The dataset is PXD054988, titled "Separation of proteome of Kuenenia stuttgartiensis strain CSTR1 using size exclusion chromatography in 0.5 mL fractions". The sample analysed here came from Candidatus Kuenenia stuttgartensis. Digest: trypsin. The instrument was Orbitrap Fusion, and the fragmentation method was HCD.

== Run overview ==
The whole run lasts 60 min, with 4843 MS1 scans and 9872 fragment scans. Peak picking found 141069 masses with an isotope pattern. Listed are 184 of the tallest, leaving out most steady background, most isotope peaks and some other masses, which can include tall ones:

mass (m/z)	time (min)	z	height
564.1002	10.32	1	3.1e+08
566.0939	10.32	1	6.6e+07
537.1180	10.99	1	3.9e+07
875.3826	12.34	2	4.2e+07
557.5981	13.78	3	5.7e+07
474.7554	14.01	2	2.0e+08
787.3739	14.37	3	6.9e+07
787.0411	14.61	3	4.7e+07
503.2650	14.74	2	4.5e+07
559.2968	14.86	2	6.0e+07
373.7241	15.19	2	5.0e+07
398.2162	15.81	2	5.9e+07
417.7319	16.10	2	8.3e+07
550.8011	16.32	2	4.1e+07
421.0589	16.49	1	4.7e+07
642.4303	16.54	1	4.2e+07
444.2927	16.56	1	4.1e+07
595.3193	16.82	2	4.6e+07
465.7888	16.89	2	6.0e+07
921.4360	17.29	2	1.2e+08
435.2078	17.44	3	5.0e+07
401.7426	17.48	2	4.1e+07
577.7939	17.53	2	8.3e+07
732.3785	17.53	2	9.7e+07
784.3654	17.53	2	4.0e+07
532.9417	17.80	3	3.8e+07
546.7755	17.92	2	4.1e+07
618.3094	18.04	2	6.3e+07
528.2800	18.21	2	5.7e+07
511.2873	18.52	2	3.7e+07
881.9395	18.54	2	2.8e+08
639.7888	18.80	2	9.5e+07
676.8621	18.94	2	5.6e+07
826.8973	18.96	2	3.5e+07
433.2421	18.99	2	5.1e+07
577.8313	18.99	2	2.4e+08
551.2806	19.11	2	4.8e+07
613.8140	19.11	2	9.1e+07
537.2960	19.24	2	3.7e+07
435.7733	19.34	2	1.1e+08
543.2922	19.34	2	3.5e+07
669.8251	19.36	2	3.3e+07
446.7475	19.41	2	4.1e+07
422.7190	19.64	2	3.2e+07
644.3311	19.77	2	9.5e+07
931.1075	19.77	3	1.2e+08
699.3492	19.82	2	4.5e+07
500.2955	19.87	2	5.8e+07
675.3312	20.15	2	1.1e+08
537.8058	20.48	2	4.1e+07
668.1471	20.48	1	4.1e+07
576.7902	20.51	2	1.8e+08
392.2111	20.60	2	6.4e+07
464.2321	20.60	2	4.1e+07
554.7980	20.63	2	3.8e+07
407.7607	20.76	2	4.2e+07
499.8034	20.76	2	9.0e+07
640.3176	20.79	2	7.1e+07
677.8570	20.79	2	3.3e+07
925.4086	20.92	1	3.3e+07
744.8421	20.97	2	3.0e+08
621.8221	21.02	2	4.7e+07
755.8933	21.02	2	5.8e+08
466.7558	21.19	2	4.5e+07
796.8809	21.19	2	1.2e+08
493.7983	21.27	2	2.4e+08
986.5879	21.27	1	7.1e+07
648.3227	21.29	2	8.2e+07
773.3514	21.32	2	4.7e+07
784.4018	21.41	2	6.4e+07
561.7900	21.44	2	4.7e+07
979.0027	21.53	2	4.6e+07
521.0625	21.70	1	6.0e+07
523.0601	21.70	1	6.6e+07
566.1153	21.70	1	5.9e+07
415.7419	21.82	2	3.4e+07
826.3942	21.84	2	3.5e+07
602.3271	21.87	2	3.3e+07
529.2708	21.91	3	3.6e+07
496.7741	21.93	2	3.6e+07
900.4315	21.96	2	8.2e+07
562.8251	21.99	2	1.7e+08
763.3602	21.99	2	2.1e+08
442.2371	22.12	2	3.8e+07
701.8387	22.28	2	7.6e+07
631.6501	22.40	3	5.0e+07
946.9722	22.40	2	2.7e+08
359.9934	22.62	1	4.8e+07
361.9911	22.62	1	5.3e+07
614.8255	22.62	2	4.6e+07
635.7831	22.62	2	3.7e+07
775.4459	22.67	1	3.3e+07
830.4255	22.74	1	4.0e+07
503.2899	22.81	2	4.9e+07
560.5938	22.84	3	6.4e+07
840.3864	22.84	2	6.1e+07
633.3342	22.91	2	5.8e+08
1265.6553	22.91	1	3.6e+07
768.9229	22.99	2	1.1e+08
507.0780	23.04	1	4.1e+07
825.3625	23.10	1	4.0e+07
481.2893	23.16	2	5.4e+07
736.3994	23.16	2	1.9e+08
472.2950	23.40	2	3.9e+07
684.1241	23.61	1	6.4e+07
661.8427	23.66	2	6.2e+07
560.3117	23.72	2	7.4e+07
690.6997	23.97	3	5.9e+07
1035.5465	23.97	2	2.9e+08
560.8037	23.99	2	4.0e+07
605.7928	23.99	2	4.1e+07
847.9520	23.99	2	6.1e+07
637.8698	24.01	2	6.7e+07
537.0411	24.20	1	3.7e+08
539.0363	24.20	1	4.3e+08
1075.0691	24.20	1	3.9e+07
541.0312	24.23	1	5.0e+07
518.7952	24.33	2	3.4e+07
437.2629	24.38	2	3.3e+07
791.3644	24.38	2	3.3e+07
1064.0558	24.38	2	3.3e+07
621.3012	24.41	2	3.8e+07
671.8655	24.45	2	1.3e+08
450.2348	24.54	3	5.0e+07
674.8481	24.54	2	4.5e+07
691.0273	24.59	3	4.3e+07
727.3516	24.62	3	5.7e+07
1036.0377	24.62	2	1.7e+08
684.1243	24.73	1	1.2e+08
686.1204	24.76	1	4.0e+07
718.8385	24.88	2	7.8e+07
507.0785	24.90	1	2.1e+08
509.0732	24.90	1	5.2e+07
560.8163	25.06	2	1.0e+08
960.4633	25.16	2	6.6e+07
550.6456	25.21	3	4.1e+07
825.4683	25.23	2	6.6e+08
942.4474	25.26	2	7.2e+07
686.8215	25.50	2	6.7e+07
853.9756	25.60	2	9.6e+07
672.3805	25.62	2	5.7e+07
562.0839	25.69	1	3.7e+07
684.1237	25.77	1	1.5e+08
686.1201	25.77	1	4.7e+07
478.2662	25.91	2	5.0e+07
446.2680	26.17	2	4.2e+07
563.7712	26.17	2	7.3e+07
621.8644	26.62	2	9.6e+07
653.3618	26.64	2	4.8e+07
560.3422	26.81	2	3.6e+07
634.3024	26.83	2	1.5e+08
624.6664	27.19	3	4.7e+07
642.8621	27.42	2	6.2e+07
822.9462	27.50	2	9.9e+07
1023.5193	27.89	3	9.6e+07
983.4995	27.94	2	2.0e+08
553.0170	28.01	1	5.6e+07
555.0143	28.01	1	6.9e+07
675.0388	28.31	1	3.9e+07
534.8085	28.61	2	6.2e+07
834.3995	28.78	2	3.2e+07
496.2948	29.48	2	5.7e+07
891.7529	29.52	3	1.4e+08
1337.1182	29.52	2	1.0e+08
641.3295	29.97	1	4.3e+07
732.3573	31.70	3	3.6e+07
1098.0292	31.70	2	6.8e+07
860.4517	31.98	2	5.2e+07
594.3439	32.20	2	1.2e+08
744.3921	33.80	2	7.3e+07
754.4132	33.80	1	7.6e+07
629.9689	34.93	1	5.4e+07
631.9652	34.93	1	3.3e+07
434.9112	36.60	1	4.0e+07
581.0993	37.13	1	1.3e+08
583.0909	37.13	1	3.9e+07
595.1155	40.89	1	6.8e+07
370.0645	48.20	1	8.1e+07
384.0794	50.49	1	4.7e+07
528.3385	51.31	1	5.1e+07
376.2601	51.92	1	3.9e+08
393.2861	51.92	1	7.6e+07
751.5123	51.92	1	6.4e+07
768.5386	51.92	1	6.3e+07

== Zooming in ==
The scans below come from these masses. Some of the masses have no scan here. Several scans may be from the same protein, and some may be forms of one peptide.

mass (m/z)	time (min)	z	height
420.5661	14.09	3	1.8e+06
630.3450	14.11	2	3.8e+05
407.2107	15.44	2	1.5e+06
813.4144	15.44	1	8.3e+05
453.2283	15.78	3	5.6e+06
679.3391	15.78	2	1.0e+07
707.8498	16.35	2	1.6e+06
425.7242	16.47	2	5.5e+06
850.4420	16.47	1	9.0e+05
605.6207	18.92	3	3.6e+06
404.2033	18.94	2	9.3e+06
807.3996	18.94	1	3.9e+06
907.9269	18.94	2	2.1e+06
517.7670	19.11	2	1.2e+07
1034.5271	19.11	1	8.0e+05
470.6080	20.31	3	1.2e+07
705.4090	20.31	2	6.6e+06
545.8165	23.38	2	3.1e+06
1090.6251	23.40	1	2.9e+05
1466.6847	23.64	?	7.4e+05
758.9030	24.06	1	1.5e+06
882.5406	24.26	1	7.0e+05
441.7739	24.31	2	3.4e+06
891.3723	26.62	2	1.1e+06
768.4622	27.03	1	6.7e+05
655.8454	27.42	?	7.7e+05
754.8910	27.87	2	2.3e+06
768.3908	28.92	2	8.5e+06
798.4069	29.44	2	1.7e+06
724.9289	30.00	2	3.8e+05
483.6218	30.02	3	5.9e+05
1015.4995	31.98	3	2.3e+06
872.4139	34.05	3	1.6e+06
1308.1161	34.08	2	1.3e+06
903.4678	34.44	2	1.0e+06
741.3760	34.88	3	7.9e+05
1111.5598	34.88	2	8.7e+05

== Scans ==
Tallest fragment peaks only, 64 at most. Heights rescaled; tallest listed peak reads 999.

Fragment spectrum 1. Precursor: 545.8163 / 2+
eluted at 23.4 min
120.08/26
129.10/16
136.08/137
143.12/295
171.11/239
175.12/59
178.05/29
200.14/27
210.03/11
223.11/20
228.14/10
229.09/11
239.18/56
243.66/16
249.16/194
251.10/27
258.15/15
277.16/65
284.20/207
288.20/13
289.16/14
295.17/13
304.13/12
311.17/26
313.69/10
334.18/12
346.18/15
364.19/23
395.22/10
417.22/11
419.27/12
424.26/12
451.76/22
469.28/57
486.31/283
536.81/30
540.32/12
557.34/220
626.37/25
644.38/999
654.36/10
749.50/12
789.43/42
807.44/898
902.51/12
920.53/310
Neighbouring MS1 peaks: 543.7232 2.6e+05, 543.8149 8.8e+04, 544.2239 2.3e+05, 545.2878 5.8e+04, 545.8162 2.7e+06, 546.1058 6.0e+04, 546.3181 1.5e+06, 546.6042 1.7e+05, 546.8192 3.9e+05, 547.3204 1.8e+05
Fragment assignments: imm. Y = 136.08; a2 = 143.12; b2 = 171.11; y1 = 175.12; internal YS-CO = 223.11; internal LY-CO = 249.16; internal YS = 251.10; internal LY = 277.16; b3 = 284.20; y2 = 288.20; y6-H2O++ = 313.69; internal LYS-H2O = 346.18; internal LYS = 364.19; y7-H2O++ = 395.22; y8-H2O++ = 451.76; y4-NH3 = 469.28; y4 = 486.31; prec-H2O++ = 536.81; y5-NH3 = 540.32; y5 = 557.34; y6-H2O = 626.37; y6 = 644.38; y7-H2O = 789.43; y7 = 807.44; y8-H2O = 902.51; y8 = 920.53
What it could be: {"GILYSAPTIR": "confident, 99%"}
From: Multifunctional fusion protein (secF, A0A6G7GKN5, Kuenenia stuttgartiensis)

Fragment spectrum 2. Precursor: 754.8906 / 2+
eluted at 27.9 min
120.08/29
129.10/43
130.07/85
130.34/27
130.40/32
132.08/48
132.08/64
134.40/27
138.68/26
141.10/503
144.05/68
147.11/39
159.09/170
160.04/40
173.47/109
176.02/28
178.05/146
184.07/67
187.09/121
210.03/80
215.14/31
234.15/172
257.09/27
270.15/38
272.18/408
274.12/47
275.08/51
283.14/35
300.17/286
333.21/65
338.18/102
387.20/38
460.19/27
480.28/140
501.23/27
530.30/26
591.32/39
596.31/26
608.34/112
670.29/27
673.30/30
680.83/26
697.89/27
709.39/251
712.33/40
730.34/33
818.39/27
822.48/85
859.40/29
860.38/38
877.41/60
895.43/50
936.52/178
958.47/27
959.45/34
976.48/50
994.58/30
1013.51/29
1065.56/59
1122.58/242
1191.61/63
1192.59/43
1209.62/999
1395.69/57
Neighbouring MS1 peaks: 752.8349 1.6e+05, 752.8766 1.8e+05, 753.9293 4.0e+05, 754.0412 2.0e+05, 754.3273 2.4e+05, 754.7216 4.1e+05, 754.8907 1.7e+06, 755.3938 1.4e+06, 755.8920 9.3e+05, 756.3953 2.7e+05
Fragment assignments: imm. F = 120.08; y1-H2O = 129.10; y1 = 147.11; imm. W = 159.09; internal LT = 215.14; y2 = 234.15; a2 = 272.18; internal WS = 274.12; b2 = 300.17; y3 = 333.21; b3 = 387.20; internal WSGE = 460.19; y4 = 480.28; y5-NH3 = 591.32; y11-H2O++ = 596.31; y5 = 608.34; b6-NH3 = 670.29; y6 = 709.39; y7 = 822.48; y8 = 936.52; y9 = 1065.56; y10 = 1122.58; y11-H2O = 1191.61; y11-NH3 = 1192.59; y11 = 1209.62; y12 = 1395.69
What it could be: {"IWSGENLTQFVSK": "confident, 99%"}
From: Multifunctional fusion protein (secF, A0A6G7GKN5, Kuenenia stuttgartiensis)

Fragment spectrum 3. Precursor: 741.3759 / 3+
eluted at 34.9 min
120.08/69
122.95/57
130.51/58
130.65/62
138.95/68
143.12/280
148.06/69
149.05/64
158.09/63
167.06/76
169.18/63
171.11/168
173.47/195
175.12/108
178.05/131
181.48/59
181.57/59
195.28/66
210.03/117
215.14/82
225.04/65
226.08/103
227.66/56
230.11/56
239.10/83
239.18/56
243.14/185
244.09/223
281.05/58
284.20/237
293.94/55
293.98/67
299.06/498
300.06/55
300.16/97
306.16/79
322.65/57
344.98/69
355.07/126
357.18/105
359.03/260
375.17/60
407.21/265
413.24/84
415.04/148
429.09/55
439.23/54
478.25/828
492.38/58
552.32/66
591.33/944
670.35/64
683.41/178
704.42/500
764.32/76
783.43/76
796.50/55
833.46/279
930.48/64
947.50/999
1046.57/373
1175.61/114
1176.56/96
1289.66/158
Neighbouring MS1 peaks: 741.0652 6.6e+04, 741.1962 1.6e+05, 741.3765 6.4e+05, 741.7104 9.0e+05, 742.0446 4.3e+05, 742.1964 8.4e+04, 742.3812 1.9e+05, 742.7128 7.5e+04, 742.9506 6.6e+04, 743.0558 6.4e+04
Fragment assignments: imm. F = 120.08; a2 = 143.12; b2 = 171.11; y1 = 175.12; internal IE-CO = 215.14; internal NE-H2O = 226.08; internal TQ = 230.11; internal IE = 243.14; internal NE = 244.09; b3 = 284.20; internal IEG = 300.16; y2 = 306.16; internal NEL = 357.18; y3 = 407.21; b4 = 413.24; y4 = 478.25; y5 = 591.33; y6 = 704.42; y7 = 833.46; y8-NH3 = 930.48; y8 = 947.50; y9 = 1046.57; y10 = 1175.61; b11 = 1176.56; y11 = 1289.66
What it could be: {"GIIEGSFTQNEVNELIATMR": "confident, 99%"}
From: Multifunctional fusion protein (secF, A0A6G7GKN5, Kuenenia stuttgartiensis)

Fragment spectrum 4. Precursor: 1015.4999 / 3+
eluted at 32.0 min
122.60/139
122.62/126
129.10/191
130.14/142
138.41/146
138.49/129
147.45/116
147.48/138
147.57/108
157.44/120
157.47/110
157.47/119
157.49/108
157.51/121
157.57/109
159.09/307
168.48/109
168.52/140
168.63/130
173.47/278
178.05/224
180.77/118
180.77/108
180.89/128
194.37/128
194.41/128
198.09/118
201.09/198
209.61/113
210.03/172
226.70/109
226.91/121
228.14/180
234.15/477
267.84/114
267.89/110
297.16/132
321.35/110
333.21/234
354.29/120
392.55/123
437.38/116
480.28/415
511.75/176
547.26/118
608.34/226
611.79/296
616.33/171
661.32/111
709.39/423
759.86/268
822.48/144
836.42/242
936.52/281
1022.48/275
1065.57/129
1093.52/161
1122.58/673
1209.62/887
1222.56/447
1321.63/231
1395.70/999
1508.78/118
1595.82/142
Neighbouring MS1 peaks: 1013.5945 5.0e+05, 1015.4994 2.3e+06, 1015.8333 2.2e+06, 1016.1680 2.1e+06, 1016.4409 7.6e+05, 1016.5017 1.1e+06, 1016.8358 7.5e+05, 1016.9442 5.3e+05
Compared with scan 2, the neutral mass is about 1535.71 Da heavier. Recurring here: scan 2's y5, y6, y7, y8, y9, y10, y11 and y12.
Fragment assignments: y1-H2O = 129.10; imm. W = 159.09; internal EA = 201.09; internal VQ = 228.14; y2 = 234.15; y3 = 333.21; y4 = 480.28; b10++ = 511.75; b11++ = 547.26; y5 = 608.34; b12++ = 611.79; b6 = 616.33; b13++ = 661.32; y6 = 709.39; b15-H2O++ = 759.86; y7 = 822.48; b8 = 836.42; y8 = 936.52; b10 = 1022.48; y9 = 1065.57; b11 = 1093.52; y10 = 1122.58; y11 = 1209.62; b12 = 1222.56; b13 = 1321.63; y12 = 1395.70; y13 = 1508.78; y14 = 1595.82
What it could be: {"TSLKDAGYGEAEVQSIWSGENLTQFVSK": "confident, 99%"}
From: Multifunctional fusion protein (secF, A0A6G7GKN5, Kuenenia stuttgartiensis)

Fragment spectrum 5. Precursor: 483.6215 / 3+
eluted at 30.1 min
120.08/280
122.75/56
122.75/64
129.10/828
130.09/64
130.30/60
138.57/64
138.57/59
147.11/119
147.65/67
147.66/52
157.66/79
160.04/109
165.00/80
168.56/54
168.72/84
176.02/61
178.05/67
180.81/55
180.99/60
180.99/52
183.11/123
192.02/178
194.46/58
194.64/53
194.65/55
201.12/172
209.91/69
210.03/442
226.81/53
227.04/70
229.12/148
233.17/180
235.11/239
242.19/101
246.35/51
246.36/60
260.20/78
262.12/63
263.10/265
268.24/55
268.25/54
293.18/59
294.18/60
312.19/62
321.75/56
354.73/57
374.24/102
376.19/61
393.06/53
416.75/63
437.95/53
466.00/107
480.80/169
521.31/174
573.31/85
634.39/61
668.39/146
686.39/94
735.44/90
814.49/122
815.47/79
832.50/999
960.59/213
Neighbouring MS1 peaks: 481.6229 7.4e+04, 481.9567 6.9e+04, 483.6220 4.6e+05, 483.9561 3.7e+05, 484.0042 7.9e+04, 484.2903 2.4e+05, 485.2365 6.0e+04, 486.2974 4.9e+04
Fragment assignments: imm. F = 120.08; y1-H2O = 129.10; y1-NH3 = 130.09; y1 = 147.11; a2 = 201.12; b2 = 229.12; y2-H2O = 242.19; y2 = 260.20; internal PTI-H2O = 294.18; internal PTI = 312.19; y3 = 374.24; b3 = 376.19; y7++ = 416.75; y8++ = 480.80; y4 = 521.31; internal PTIFN = 573.31; y5 = 634.39; y11++ = 668.39; internal PTIFNL = 686.39; y6 = 735.44; y7-H2O = 814.49; b7 = 815.47; y7 = 832.50; y8 = 960.59
What it could be: {"IDFIKPTIFNLK": "confident, 99%"}
From: Multifunctional fusion protein (secF, A0A6G7GKN5, Kuenenia stuttgartiensis)

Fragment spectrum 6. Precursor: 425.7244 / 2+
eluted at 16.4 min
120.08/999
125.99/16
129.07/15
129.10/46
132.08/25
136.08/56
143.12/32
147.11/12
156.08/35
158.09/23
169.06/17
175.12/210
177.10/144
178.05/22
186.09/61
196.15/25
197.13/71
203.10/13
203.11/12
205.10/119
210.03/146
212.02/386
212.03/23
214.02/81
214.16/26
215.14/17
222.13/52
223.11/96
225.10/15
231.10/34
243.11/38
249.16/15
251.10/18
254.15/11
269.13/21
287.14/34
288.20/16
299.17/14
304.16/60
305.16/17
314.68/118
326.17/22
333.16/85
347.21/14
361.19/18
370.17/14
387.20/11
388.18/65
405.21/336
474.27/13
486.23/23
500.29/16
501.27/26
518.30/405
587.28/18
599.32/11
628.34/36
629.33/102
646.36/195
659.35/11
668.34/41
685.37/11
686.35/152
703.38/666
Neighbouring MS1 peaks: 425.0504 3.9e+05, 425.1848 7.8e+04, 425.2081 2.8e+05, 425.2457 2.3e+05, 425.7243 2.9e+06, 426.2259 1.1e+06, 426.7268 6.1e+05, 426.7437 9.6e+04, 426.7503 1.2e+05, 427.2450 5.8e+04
Fragment assignments: imm. F = 120.08; y1-NH3 = 158.09; y1 = 175.12; a2 = 177.10; internal GQ = 186.09; internal IT-H2O = 197.13; internal TE-CO = 203.10; b2 = 205.10; internal IT = 215.14; internal TE = 231.10; y2-NH3 = 287.14; internal GQI = 299.17; y2 = 304.16; a3 = 305.16; y5-H2O++ = 314.68; b3 = 333.16; y3-H2O = 387.20; y3-NH3 = 388.18; y3 = 405.21; y4-H2O = 500.29; y4-NH3 = 501.27; y4 = 518.30; y5-H2O = 628.34; y5-NH3 = 629.33; y5 = 646.36; y6-H2O = 685.37; y6-NH3 = 686.35; y6 = 703.38
What it could be: {"FGQITER": "confident, 99%"}
From: Multifunctional fusion protein (secF, A0A6G7GKN5, Kuenenia stuttgartiensis)

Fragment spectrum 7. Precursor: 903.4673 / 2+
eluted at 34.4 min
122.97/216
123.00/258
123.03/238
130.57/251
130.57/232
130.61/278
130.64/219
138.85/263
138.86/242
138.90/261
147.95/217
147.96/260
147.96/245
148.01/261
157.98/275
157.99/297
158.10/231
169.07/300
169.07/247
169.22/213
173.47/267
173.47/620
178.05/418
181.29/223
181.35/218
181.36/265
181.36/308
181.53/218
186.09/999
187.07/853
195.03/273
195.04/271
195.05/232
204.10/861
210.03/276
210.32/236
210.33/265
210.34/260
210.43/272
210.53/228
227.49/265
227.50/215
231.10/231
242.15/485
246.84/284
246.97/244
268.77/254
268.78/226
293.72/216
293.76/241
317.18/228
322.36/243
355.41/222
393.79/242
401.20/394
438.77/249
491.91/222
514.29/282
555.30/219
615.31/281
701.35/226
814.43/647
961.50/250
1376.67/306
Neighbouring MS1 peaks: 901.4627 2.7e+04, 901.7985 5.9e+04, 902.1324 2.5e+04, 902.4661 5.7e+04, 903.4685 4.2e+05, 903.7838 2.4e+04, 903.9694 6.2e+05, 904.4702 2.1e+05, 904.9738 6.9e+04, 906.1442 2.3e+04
Fragment assignments: y2-H2O = 186.09; y2-NH3 = 187.07; y2 = 204.10; y3 = 317.18; b4 = 401.20; b5 = 514.29; b8 = 814.43; b9 = 961.50; b13 = 1376.67
What it could be: {"IATDISNVFGQTELLQG": "probable, 90%"}
From: Multifunctional fusion protein (secF, A0A6G7GKN5, Kuenenia stuttgartiensis)

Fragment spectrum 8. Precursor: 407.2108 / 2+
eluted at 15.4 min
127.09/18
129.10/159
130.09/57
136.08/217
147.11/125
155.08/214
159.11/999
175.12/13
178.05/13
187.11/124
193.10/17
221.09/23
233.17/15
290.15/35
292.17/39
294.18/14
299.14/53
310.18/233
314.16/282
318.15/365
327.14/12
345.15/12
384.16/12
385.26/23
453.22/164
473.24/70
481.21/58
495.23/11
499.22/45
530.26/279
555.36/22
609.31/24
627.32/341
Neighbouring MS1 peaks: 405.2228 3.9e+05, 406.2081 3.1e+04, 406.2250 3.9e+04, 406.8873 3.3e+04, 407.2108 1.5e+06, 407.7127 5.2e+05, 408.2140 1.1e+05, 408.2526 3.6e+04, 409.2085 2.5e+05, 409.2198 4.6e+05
Fragment assignments: internal PG-CO = 127.09; y1-H2O = 129.10; y1-NH3 = 130.09; imm. Y = 136.08; y1 = 147.11; internal PG = 155.08; a2 = 159.11; b2 = 187.11; internal GY-CO = 193.10; internal GY = 221.09; y2-H2O = 292.17; internal YY-CO = 299.14; y2 = 310.18; y5++ = 314.16; internal PGY = 318.15; internal YY = 327.14; internal GYY = 384.16; y3 = 473.24; internal PGYY = 481.21; y4 = 530.26; y5 = 627.32
What it could be: {"SVPGYYK": "probable, 90%"}
From: Multifunctional fusion protein (secF, A0A6G7GKN5, Kuenenia stuttgartiensis)

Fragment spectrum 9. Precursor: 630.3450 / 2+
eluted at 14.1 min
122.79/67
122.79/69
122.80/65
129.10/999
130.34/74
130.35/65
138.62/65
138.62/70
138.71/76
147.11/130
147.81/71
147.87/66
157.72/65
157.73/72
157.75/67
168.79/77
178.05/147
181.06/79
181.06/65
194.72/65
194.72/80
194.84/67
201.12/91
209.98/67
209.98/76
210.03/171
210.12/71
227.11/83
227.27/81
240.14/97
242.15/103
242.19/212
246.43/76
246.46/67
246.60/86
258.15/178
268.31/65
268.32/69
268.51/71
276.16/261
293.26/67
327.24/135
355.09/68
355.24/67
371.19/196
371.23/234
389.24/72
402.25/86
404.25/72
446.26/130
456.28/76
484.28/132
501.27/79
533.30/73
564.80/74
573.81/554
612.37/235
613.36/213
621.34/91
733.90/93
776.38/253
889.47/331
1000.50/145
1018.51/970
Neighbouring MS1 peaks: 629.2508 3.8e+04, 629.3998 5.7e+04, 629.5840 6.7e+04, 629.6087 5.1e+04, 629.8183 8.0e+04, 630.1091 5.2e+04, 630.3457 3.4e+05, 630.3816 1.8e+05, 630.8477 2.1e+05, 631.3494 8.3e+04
Fragment assignments: y1-H2O = 129.10; y1 = 147.11; b2 = 242.19; y2-H2O = 258.15; y2 = 276.16; b3 = 371.23; y3 = 404.25; y4 = 533.30; y9-H2O++ = 564.80; y9++ = 573.81; prec-H2O++ = 621.34; y6 = 776.38; y7 = 889.47; y8-H2O = 1000.50; y8 = 1018.51
What it could be: {"IKEINEEKEK": "confident, 99%"}
From: Multifunctional fusion protein (secF, A0A6G7GKN5, Kuenenia stuttgartiensis)

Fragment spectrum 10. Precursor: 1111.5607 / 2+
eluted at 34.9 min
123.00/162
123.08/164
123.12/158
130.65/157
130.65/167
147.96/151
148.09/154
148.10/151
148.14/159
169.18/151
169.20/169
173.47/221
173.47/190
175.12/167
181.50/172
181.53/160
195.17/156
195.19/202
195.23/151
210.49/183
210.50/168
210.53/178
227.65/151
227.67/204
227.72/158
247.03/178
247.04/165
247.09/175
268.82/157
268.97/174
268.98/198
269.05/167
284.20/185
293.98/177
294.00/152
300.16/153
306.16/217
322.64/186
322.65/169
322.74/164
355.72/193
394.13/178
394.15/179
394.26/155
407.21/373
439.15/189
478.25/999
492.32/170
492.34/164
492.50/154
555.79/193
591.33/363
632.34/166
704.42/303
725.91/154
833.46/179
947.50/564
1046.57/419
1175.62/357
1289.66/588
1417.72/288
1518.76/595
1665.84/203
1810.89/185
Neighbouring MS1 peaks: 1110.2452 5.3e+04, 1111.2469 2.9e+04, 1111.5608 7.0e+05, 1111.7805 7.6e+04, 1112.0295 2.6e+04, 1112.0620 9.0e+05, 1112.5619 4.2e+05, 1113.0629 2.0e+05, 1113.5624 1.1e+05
Same neutral mass as scan 3, in a different charge state and at about the same time. Shared peaks include scan 3's y4, y5, y6, y7, y8, y9, y10 and y11.
Fragment assignments: y1 = 175.12; b3 = 284.20; internal IEG = 300.16; y2 = 306.16; y3 = 407.21; y4 = 478.25; y5 = 591.33; y6 = 704.42; y7 = 833.46; y8 = 947.50; y9 = 1046.57; y10 = 1175.62; y11 = 1289.66; y12 = 1417.72; y13 = 1518.76; y14 = 1665.84
What it could be: {"GIIEGSFTQNEVNELIATMR": "confident, 99%"}
From: Multifunctional fusion protein (secF, A0A6G7GKN5, Kuenenia stuttgartiensis)

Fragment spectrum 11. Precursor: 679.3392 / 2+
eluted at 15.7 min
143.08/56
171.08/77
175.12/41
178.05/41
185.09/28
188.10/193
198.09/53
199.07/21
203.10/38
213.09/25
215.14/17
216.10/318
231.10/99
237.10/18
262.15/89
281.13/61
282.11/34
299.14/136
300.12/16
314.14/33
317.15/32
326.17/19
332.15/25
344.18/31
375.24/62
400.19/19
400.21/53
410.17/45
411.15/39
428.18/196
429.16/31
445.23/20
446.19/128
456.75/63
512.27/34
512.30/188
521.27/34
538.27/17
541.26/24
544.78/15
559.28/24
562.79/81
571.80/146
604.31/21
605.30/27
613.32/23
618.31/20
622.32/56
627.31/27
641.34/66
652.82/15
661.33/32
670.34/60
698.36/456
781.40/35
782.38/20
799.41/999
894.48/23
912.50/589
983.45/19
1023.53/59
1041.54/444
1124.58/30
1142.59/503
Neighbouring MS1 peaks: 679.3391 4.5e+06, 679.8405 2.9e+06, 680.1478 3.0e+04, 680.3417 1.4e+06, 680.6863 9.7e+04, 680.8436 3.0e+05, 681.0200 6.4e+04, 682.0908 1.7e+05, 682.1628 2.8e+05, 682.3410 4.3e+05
Fragment assignments: y1 = 175.12; internal TT-H2O = 185.09; a2 = 188.10; b2-H2O = 198.09; b2-NH3 = 199.07; internal TT = 203.10; internal TE-H2O = 213.09; internal IT = 215.14; b2 = 216.10; internal TE = 231.10; y2 = 262.15; b3-H2O = 299.14; b3-NH3 = 300.12; internal TTE-H2O = 314.14; b3 = 317.15; internal TEI-H2O = 326.17; internal TTE = 332.15; internal TEI = 344.18; y3 = 375.24; y7++ = 400.21; b4-H2O = 428.18; b4-NH3 = 429.16; internal TTEI = 445.23; b4 = 446.19; y8++ = 456.75; y9-H2O++ = 512.27; y4 = 512.30; y9++ = 521.27; b5-H2O = 541.26; b5 = 559.28; y10-H2O++ = 562.79; y10++ = 571.80; y11-H2O++ = 613.32; y11++ = 622.32; y5 = 641.34; prec-H2O++ = 670.34; y6 = 698.36; y7-H2O = 781.40; y7-NH3 = 782.38; y7 = 799.41; y8-H2O = 894.48; y8 = 912.50; b9 = 983.45; y9-H2O = 1023.53; y9 = 1041.54; y10-H2O = 1124.58; y10 = 1142.59
What it could be: {"NTTEITGEHLSR": "confident, 99%"}
From: Multifunctional fusion protein (secF, A0A6G7GKN5, Kuenenia stuttgartiensis)

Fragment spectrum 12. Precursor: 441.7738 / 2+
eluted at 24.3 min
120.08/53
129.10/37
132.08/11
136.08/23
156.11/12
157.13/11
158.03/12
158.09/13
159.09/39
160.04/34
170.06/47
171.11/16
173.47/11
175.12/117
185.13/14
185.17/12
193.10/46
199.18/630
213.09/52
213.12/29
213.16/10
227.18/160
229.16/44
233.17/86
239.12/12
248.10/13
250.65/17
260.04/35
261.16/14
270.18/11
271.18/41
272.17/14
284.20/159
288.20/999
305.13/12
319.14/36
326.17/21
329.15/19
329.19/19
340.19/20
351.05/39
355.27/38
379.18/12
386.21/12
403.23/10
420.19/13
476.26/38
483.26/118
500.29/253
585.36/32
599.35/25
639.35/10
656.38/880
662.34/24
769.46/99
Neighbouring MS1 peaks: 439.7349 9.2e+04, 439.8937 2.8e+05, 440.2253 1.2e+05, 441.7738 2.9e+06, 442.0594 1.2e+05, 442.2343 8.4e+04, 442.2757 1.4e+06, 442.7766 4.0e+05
Fragment assignments: y1-NH3 = 158.09; internal IG = 171.11; y1 = 175.12; a2 = 199.18; internal PD = 213.09; b2 = 227.18; y4++ = 250.65; internal IGV = 270.18; y2-NH3 = 271.18; b3 = 284.20; y2 = 288.20; internal PDI = 326.17; y3-NH3 = 386.21; y3 = 403.23; y4-NH3 = 483.26; y4 = 500.29; y5 = 599.35; y6-NH3 = 639.35; y6 = 656.38; y7 = 769.46
What it could be: {"LIGVPDIR": "confident, 99%"}
From: Multifunctional fusion protein (secF, A0A6G7GKN5, Kuenenia stuttgartiensis)

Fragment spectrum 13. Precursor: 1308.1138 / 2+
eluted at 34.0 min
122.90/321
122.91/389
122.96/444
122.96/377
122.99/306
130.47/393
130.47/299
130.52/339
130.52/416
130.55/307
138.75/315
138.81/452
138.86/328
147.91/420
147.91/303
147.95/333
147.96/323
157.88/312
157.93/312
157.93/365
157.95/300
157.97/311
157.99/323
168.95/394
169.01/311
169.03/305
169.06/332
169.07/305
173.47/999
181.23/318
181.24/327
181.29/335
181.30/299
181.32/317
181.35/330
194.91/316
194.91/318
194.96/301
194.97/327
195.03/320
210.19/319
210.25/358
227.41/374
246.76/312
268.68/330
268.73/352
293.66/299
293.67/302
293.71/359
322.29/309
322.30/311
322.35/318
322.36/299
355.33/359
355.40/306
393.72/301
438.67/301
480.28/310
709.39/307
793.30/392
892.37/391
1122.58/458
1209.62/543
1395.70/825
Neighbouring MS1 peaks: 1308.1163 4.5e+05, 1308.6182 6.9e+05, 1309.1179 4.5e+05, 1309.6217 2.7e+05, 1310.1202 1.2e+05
Compared with scan 4, this peptide measures about 429.26 Da lighter. The peaks in common include scan 4's y4, y6, y10, y11 and y12. Shifted by that mass: that scan's b12 to 793.30 (b8 here), b13 to 892.37 (b9 here).
Fragment assignments: y4 = 480.28; y6 = 709.39; b8 = 793.30; b9 = 892.37; y10 = 1122.58; y11 = 1209.62; y12 = 1395.70
What it could be: {"DAGYGEAEVQSIWSGENLTQFVSK": "probable, 90%"}
From: Multifunctional fusion protein (secF, A0A6G7GKN5, Kuenenia stuttgartiensis)

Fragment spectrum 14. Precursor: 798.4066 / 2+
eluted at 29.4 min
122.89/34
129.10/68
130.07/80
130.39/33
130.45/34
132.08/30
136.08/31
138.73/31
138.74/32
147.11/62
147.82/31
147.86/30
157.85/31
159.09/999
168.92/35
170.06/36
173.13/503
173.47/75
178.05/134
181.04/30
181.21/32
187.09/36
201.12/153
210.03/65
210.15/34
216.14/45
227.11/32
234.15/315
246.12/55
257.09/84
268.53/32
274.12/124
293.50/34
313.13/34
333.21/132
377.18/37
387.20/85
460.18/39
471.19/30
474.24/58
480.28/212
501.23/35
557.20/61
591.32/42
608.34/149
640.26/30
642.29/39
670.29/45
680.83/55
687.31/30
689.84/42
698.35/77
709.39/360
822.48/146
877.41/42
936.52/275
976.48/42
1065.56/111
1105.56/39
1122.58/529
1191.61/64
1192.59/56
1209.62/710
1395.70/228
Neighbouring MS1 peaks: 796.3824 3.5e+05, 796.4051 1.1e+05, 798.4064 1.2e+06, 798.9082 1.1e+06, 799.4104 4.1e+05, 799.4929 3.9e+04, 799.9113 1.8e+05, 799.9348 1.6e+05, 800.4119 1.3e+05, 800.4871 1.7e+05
Relative to scan 2, this peptide measures about 87.03 Da heavier. The peaks in common include that scan's y5, y6, y7, y8, y9, y10, y11 and y12. Moved by the same mass: that scan's b2 to 387.20 (b3 here), b3 to 474.24 (b4 here).
Fragment assignments: y1-H2O = 129.10; y1 = 147.11; imm. W = 159.09; a2 = 173.13; b2 = 201.12; y2-H2O = 216.14; y2 = 234.15; internal WS-CO = 246.12; internal WS = 274.12; y3 = 333.21; internal TQF = 377.18; b3 = 387.20; internal WSGE = 460.18; b4 = 474.24; y4 = 480.28; y5-NH3 = 591.32; y5 = 608.34; b6-H2O = 642.29; y12-NH3++ = 689.84; y12++ = 698.35; y6 = 709.39; y7 = 822.48; y8 = 936.52; y9 = 1065.56; y10-NH3 = 1105.56; y10 = 1122.58; y11-H2O = 1191.61; y11-NH3 = 1192.59; y11 = 1209.62; y12 = 1395.70
What it could be: {"SIWSGENLTQFVSK": "confident, 99%"}
From: Multifunctional fusion protein (secF, A0A6G7GKN5, Kuenenia stuttgartiensis)

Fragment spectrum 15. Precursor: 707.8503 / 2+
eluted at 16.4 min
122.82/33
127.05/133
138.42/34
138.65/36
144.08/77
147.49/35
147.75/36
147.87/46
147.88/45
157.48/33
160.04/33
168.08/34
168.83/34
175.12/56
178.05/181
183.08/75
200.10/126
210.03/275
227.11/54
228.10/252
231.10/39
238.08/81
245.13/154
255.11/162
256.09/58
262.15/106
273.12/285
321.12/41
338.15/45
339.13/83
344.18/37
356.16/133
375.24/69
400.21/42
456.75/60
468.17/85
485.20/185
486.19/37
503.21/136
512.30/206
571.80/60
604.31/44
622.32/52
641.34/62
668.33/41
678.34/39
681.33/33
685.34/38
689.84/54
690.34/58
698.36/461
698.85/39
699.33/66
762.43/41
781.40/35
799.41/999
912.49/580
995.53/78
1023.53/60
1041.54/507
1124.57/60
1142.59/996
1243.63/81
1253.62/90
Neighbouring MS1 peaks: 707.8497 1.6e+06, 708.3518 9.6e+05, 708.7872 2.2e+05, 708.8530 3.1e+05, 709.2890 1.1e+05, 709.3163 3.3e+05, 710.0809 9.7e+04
Against scan 11, the neutral mass is about 57.02 Da heavier. Recurring here: scan 11's y7, y7++, y8, y8++, y9, y10, y10++ and y11++. Moved by the same mass: scan 11's b2 to 273.12, b4 to 503.21.
Fragment assignments: a1 = 144.08; y1 = 175.12; internal TE = 231.10; a2 = 245.13; b2-H2O = 255.11; b2-NH3 = 256.09; y2 = 262.15; b2 = 273.12; internal TEI = 344.18; b3-H2O = 356.16; y3 = 375.24; y7++ = 400.21; y8++ = 456.75; b4-H2O = 485.20; b4-NH3 = 486.19; b4 = 503.21; y4 = 512.30; y10++ = 571.80; y11++ = 622.32; y5 = 641.34; y6 = 698.36; prec-H2O++ = 698.85; prec-NH3++ = 699.33; y7-H2O = 781.40; y7 = 799.41; y8 = 912.49; y9-H2O = 1023.53; y9 = 1041.54; y10-H2O = 1124.57; y10 = 1142.59; y11 = 1243.63
What it could be: {"[Carbamidomethyl]-NTTEITGEHLSR": "probable, 85%"}
From: Multifunctional fusion protein (secF, A0A6G7GKN5, Kuenenia stuttgartiensis)

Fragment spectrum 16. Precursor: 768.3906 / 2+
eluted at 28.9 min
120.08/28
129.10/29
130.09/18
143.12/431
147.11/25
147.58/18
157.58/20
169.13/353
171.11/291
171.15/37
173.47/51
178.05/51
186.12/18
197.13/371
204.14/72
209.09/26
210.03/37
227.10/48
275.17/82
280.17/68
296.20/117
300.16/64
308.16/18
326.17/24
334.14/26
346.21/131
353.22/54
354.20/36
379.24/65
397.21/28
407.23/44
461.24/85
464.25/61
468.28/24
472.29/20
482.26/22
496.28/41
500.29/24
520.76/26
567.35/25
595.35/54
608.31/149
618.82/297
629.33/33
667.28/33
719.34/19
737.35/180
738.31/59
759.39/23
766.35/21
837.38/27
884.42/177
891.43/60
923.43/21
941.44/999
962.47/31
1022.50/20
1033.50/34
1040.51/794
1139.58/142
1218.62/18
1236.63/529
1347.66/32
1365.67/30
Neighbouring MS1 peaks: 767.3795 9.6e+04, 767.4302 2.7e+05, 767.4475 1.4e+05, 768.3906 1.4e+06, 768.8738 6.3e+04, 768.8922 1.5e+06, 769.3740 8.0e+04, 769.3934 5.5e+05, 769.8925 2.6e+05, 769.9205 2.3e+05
Fragment assignments: imm. F = 120.08; y1-H2O = 129.10; y1-NH3 = 130.09; a2 = 143.12; y1 = 147.11; internal PV-CO = 169.13; b2 = 171.11; y2-H2O = 186.12; internal PV = 197.13; y2 = 204.14; internal EP-H2O = 209.09; internal EP = 227.10; y3 = 275.17; internal PVV = 296.20; b3 = 300.16; internal EPV-H2O = 308.16; internal EPV = 326.17; internal GFE = 334.14; y4 = 346.21; internal PVVG = 353.22; b4 = 397.21; y5 = 461.24; a5 = 468.28; b5 = 496.28; internal PVVGF = 500.29; y10++ = 520.76; a6 = 567.35; b6 = 595.35; y6 = 608.31; y12++ = 618.82; internal PVVGFE = 629.33; y7-H2O = 719.34; y7 = 737.35; prec-H2O++ = 759.39; y8 = 884.42; y9-H2O = 923.43; y9 = 941.44; y10-H2O = 1022.50; y10 = 1040.51; y11 = 1139.58; y12-H2O = 1218.62; y12 = 1236.63; y13-H2O = 1347.66; y13 = 1365.67
What it could be: {"GIEPVVGFEFDAAGK": "confident, 99%"}
From: Multifunctional fusion protein (secF, A0A6G7GKN5, Kuenenia stuttgartiensis)

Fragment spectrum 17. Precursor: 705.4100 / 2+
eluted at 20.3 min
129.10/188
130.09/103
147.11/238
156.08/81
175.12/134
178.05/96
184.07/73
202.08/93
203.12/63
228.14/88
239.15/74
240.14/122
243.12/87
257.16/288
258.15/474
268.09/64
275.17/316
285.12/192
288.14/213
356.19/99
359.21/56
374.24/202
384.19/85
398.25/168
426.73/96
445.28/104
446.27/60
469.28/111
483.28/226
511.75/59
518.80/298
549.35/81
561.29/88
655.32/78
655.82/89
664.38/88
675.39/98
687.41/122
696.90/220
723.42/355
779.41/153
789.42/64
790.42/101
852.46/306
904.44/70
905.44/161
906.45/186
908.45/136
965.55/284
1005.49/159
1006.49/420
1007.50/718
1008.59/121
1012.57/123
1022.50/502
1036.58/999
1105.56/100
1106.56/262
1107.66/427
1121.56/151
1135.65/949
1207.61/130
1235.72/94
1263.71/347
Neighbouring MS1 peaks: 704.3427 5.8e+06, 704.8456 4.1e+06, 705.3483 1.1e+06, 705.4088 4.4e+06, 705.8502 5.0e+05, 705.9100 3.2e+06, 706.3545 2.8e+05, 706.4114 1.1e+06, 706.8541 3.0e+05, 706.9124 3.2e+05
Fragment assignments: y1-H2O = 129.10; y1-NH3 = 130.09; y1 = 147.11; internal VQ = 228.14; y2-H2O = 257.16; y2-NH3 = 258.15; y2 = 275.17; y3 = 374.24; b3 = 398.25; b7++ = 426.73; y4 = 445.28; b8++ = 483.28; b9++ = 518.80; y6 = 687.41; prec-NH3++ = 696.90; b6 = 723.42; b7 = 852.46; b8 = 965.55; a9 = 1008.59; y9 = 1012.57; b9 = 1036.58; a10 = 1107.66; b10 = 1135.65; a11 = 1235.72; b11 = 1263.71
What it could be: {"LQRPIDELAVQK": "confident, 99%"}
From: Multifunctional fusion protein (secF, A0A6G7GKN5, Kuenenia stuttgartiensis)
Probably co-isolated: VGMVNEDDFVKR (2+, m/z 704.85): y1 = 175.12; b3 = 288.14; y4 = 549.35; y5 = 664.38; y6 = 779.41; y7 = 908.45; y8 = 1022.50; y9 = 1121.56

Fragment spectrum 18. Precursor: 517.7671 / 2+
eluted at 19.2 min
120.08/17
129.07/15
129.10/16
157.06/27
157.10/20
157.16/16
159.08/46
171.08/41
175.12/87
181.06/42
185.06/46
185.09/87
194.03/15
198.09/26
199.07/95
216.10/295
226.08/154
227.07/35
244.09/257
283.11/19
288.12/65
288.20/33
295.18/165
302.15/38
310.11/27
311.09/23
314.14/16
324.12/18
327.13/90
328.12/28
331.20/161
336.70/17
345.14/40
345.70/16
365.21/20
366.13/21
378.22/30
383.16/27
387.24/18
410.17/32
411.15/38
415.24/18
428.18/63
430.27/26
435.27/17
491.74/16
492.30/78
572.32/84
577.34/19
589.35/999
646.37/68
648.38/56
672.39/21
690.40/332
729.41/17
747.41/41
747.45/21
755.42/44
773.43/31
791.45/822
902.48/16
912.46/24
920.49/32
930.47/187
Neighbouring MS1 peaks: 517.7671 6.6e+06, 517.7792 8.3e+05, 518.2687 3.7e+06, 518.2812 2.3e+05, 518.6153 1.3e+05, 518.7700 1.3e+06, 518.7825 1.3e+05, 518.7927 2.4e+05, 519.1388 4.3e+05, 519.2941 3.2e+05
Fragment assignments: imm. F = 120.08; y1 = 175.12; a2 = 216.10; b2-H2O = 226.08; b2-NH3 = 227.07; b2 = 244.09; y2 = 288.20; y5++ = 295.18; internal PGF = 302.15; b3-H2O = 327.13; b3-NH3 = 328.12; y6-H2O++ = 336.70; b3 = 345.14; y6++ = 345.70; internal PGFI = 415.24; b4-H2O = 428.18; y3 = 435.27; y4 = 492.30; y5-NH3 = 572.32; y5 = 589.35; y6-H2O = 672.39; y6 = 690.40; y7-H2O = 773.43; y7 = 791.45; y8-H2O = 902.48; y8 = 920.49
What it could be: {"NETTPGFIR": "confident, 99%"}
From: Multifunctional fusion protein (secF, A0A6G7GKN5, Kuenenia stuttgartiensis)
Probably co-isolated: TGEVAFVPSK (2+, m/z 517.78): b2 = 159.08; b3 = 288.12; y3 = 331.20; y4 = 430.27; y5 = 577.34; y6 = 648.38; y7 = 747.45

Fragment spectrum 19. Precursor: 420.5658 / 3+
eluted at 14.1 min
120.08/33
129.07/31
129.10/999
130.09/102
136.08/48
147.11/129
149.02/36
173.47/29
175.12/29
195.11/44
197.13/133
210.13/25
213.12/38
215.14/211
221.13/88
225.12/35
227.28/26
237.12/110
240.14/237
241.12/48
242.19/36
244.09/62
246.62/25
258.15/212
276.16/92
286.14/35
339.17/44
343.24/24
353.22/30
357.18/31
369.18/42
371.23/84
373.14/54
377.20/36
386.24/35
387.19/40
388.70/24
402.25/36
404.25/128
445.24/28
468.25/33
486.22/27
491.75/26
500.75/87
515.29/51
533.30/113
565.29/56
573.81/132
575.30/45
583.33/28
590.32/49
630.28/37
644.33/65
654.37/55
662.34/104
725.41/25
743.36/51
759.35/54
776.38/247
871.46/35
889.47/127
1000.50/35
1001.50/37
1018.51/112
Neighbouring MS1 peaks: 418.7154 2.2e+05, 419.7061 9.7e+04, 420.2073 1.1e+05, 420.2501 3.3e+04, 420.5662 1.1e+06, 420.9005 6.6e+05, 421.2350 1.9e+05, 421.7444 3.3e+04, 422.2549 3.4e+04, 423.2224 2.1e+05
Same neutral mass as scan 9, in a different charge state and at about the same time. Recurring here: that scan's y1, y2, y3, y4, y6, y7, y8 and y9++.
Fragment assignments: y1-H2O = 129.10; y1-NH3 = 130.09; y1 = 147.11; b2 = 242.19; internal NE = 244.09; y2-H2O = 258.15; y2 = 276.16; internal EIN-H2O = 339.17; a3 = 343.24; b3-H2O = 353.22; internal EIN = 357.18; internal EEK-H2O = 369.18; b3 = 371.23; internal NEE = 373.14; y3-H2O = 386.24; internal EEK = 387.19; y6++ = 388.70; y3 = 404.25; y7++ = 445.24; internal EINE = 486.22; y8-H2O++ = 500.75; y4-H2O = 515.29; y4 = 533.30; y9-NH3++ = 565.29; y9++ = 573.81; y5-H2O = 644.33; y5 = 662.34; y6-NH3 = 759.35; y6 = 776.38; y7-H2O = 871.46; y7 = 889.47; y8-H2O = 1000.50; y8-H2O M+1 = 1001.50; y8 = 1018.51
What it could be: {"IKEINEEKEK": "confident, 99%"}
From: Multifunctional fusion protein (secF, A0A6G7GKN5, Kuenenia stuttgartiensis)

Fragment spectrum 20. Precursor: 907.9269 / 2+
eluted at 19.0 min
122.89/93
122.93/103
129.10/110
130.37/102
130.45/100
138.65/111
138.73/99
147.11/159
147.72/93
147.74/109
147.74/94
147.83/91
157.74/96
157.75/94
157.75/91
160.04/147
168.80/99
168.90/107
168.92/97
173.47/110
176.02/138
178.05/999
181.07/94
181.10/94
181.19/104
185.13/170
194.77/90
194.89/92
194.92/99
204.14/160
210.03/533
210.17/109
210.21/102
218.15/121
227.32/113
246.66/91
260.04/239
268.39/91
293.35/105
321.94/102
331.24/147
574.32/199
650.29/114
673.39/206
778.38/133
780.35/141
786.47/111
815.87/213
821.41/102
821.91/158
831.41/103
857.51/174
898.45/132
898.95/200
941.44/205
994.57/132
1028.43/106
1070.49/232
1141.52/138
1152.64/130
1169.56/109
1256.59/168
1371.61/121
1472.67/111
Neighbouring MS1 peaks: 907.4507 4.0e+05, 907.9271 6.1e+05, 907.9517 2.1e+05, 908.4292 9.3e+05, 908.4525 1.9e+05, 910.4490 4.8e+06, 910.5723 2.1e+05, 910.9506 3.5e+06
Fragment assignments: y1-H2O = 129.10; y1 = 147.11; b2 = 185.13; y2 = 204.14; y6 = 650.29; y7 = 778.38; y14++ = 780.35; y15++ = 815.87; y8 = 941.44; y9 = 1070.49; y10 = 1169.56; y11 = 1256.59; y12 = 1371.61; y13 = 1472.67
What it could be: {"LAASTDSVEYKDAMEGK": "confident, 99%"}
From: Multifunctional fusion protein (secF, A0A6G7GKN5, Kuenenia stuttgartiensis)
Probably co-isolated: ATGSESEGTHAIVGADLAK (2+, m/z 907.45): y2 = 218.15; y3 = 331.24; y6 = 574.32; y7 = 673.39; y8 = 786.47; y9 = 857.51; y10 = 994.57; b11 = 1028.43; b12 = 1141.52; y12 = 1152.64

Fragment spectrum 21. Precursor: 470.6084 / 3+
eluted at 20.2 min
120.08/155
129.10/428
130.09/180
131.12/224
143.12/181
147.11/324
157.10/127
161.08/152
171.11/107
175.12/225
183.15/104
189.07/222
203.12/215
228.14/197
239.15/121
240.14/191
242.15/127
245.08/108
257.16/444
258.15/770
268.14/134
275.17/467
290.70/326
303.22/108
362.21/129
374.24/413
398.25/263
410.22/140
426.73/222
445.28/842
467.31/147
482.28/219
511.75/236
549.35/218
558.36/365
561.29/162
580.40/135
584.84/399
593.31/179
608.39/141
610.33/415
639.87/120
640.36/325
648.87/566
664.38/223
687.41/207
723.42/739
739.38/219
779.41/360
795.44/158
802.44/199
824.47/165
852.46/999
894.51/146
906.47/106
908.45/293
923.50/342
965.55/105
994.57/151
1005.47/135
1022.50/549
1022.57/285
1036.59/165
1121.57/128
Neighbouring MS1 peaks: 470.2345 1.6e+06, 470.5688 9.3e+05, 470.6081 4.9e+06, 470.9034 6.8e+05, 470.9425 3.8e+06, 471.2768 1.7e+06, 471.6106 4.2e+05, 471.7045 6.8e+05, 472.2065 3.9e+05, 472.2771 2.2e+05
The same neutral mass as scan 17, at another charge and at about the same time. The peaks in common include that scan's b7++, b8, b9, y1, y2, y3, y4 and y6.
Fragment assignments: y1-H2O = 129.10; y1-NH3 = 130.09; internal AV-CO = 143.12; y1 = 147.11; internal AV = 171.11; internal VQ = 228.14; b4-H2O++ = 239.15; b2 = 242.15; internal DE = 245.08; y2-H2O = 257.16; y2-NH3 = 258.15; y2 = 275.17; b6++ = 362.21; y3 = 374.24; b3 = 398.25; b7++ = 426.73; y4 = 445.28; internal RPID = 482.28; y5 = 558.36; a5 = 580.40; y10++ = 584.84; b5 = 608.39; y11-H2O++ = 639.87; y11-NH3++ = 640.36; y11++ = 648.87; y6 = 687.41; b6 = 723.42; y7 = 802.44; a7 = 824.47; b7 = 852.46; b8 = 965.55; b9 = 1036.59
What it could be: {"LQRPIDELAVQK": "confident, 99%"}
From: Multifunctional fusion protein (secF, A0A6G7GKN5, Kuenenia stuttgartiensis)
Probably co-isolated: VGMVNEDDFVKR (3+, m/z 470.23): b2 = 157.10; y1 = 175.12; y2 = 303.22; y4 = 549.35; y5 = 664.38; y6 = 779.41; y7 = 908.45; y8 = 1022.50; y9 = 1121.57

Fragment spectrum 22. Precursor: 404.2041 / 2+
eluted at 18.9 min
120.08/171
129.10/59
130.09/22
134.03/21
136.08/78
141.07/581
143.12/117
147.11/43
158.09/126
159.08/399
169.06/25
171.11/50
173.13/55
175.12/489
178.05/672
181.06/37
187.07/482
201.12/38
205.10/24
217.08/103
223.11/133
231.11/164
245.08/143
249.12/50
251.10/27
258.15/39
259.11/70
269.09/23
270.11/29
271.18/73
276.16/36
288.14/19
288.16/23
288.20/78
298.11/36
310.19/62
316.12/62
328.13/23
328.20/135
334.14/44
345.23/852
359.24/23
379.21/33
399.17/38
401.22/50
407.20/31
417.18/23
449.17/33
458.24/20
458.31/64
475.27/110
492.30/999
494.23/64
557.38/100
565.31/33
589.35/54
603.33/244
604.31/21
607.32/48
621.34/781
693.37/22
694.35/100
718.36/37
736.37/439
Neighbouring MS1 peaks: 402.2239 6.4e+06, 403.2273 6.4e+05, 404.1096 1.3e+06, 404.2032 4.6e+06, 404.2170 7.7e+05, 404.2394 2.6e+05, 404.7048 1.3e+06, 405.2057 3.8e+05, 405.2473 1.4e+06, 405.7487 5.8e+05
Fragment assignments: imm. F = 120.08; internal GI-CO = 143.12; y1-NH3 = 158.09; a2 = 159.08; b2-H2O = 169.06; internal GI = 171.11; y1 = 175.12; b2 = 187.07; internal FG = 205.10; internal DE-CO = 217.08; internal DE = 245.08; y2-NH3 = 271.18; y2 = 288.20; b3-H2O = 298.11; b3 = 316.12; y3-NH3 = 328.20; internal EFG = 334.14; y3 = 345.23; internal DEFG = 449.17; y4-NH3 = 475.27; y4 = 492.30; y5-H2O = 603.33; y5-NH3 = 604.31; y5 = 621.34; y6-H2O = 718.36; y6 = 736.37
What it could be: {"ADEFGIR": "confident, 99%"}
From: Multifunctional fusion protein (secF, A0A6G7GKN5, Kuenenia stuttgartiensis)

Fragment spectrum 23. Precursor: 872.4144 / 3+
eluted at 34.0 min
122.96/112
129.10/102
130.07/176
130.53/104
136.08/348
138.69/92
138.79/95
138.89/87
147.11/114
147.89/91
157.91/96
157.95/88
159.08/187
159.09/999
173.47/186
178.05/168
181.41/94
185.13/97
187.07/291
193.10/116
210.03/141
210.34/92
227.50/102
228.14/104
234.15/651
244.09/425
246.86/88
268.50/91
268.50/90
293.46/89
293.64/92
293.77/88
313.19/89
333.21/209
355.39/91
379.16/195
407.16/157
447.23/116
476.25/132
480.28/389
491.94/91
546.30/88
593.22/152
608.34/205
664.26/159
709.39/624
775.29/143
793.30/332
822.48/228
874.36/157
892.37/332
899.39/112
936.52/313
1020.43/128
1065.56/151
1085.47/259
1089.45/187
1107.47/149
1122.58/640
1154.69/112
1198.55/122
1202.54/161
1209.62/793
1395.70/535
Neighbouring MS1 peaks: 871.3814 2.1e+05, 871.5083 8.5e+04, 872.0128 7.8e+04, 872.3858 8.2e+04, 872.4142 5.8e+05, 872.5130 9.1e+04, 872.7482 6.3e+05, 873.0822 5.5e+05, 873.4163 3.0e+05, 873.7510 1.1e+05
The same neutral mass as scan 13, in a different charge state and at about the same time. The peaks in common include that scan's b8, b9, y4, y6, y10, y11 and y12.
Fragment assignments: y1-H2O = 129.10; imm. Y = 136.08; y1 = 147.11; a2 = 159.08; imm. W = 159.09; b2 = 187.07; internal VQ = 228.14; y2 = 234.15; b3 = 244.09; y3 = 333.21; a4 = 379.16; b4 = 407.16; internal TQFV = 476.25; y4 = 480.28; b6 = 593.22; y5 = 608.34; b7 = 664.26; y6 = 709.39; b8-H2O = 775.29; b8 = 793.30; y7 = 822.48; b9-H2O = 874.36; b9 = 892.37; y8 = 936.52; b10 = 1020.43; y9 = 1065.56; b11-H2O = 1089.45; b11 = 1107.47; y10 = 1122.58; b12-H2O = 1202.54; y11 = 1209.62; y12 = 1395.70
What it could be: {"DAGYGEAEVQSIWSGENLTQFVSK": "confident, 99%"}
From: Multifunctional fusion protein (secF, A0A6G7GKN5, Kuenenia stuttgartiensis)

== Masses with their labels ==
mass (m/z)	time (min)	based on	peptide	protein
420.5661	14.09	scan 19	IKEINEEKEK	secF
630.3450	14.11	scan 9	IKEINEEKEK	secF
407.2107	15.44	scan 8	SVPGYYK	secF
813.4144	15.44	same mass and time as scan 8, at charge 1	SVPGYYK	secF
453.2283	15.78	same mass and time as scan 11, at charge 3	NTTEITGEHLSR	secF
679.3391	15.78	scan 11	NTTEITGEHLSR	secF
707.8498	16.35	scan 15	[Carbamidomethyl]-NTTEITGEHLSR	secF
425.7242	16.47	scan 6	FGQITER	secF
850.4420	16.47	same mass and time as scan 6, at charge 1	FGQITER	secF
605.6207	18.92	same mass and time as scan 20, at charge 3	LAASTDSVEYKDAMEGK	secF
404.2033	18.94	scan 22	ADEFGIR	secF
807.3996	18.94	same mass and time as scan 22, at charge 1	ADEFGIR	secF
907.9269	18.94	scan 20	LAASTDSVEYKDAMEGK	secF
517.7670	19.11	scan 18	NETTPGFIR	secF
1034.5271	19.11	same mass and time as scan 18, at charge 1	NETTPGFIR	secF
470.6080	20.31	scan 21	LQRPIDELAVQK	secF
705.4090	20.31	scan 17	LQRPIDELAVQK	secF
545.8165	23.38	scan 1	GILYSAPTIR	secF
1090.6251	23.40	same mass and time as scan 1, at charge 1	GILYSAPTIR	secF
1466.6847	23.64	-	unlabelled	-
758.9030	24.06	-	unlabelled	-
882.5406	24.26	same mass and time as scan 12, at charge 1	LIGVPDIR	secF
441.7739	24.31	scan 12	LIGVPDIR	secF
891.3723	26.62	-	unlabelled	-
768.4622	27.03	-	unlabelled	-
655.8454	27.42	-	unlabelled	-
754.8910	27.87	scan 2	IWSGENLTQFVSK	secF
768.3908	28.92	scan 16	GIEPVVGFEFDAAGK	secF
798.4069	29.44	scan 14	SIWSGENLTQFVSK	secF
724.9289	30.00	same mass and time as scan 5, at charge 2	IDFIKPTIFNLK	secF
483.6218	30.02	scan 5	IDFIKPTIFNLK	secF
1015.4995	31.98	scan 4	TSLKDAGYGEAEVQSIWSGENLTQFVSK	secF
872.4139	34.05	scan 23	DAGYGEAEVQSIWSGENLTQFVSK	secF
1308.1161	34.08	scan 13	DAGYGEAEVQSIWSGENLTQFVSK	secF
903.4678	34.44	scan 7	IATDISNVFGQTELLQG	secF
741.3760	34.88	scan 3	GIIEGSFTQNEVNELIATMR	secF
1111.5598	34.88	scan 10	GIIEGSFTQNEVNELIATMR	secF

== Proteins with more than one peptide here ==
- Scans 1, 2, 3, 4, 5, 6, 7, 8, 9, 10, 11, 12, 13, 14, 15, 16, 17, 18, 19, 20, 21, 22 and 23: 18 peptides of Multifunctional fusion protein (secF, A0A6G7GKN5, Kuenenia stuttgartiensis). These scans cover residues 178-201, 222-233, 240-254, 257-263, 275-284, 291-310, 502-509, 556-609 and 612-652 of its 1158 residues.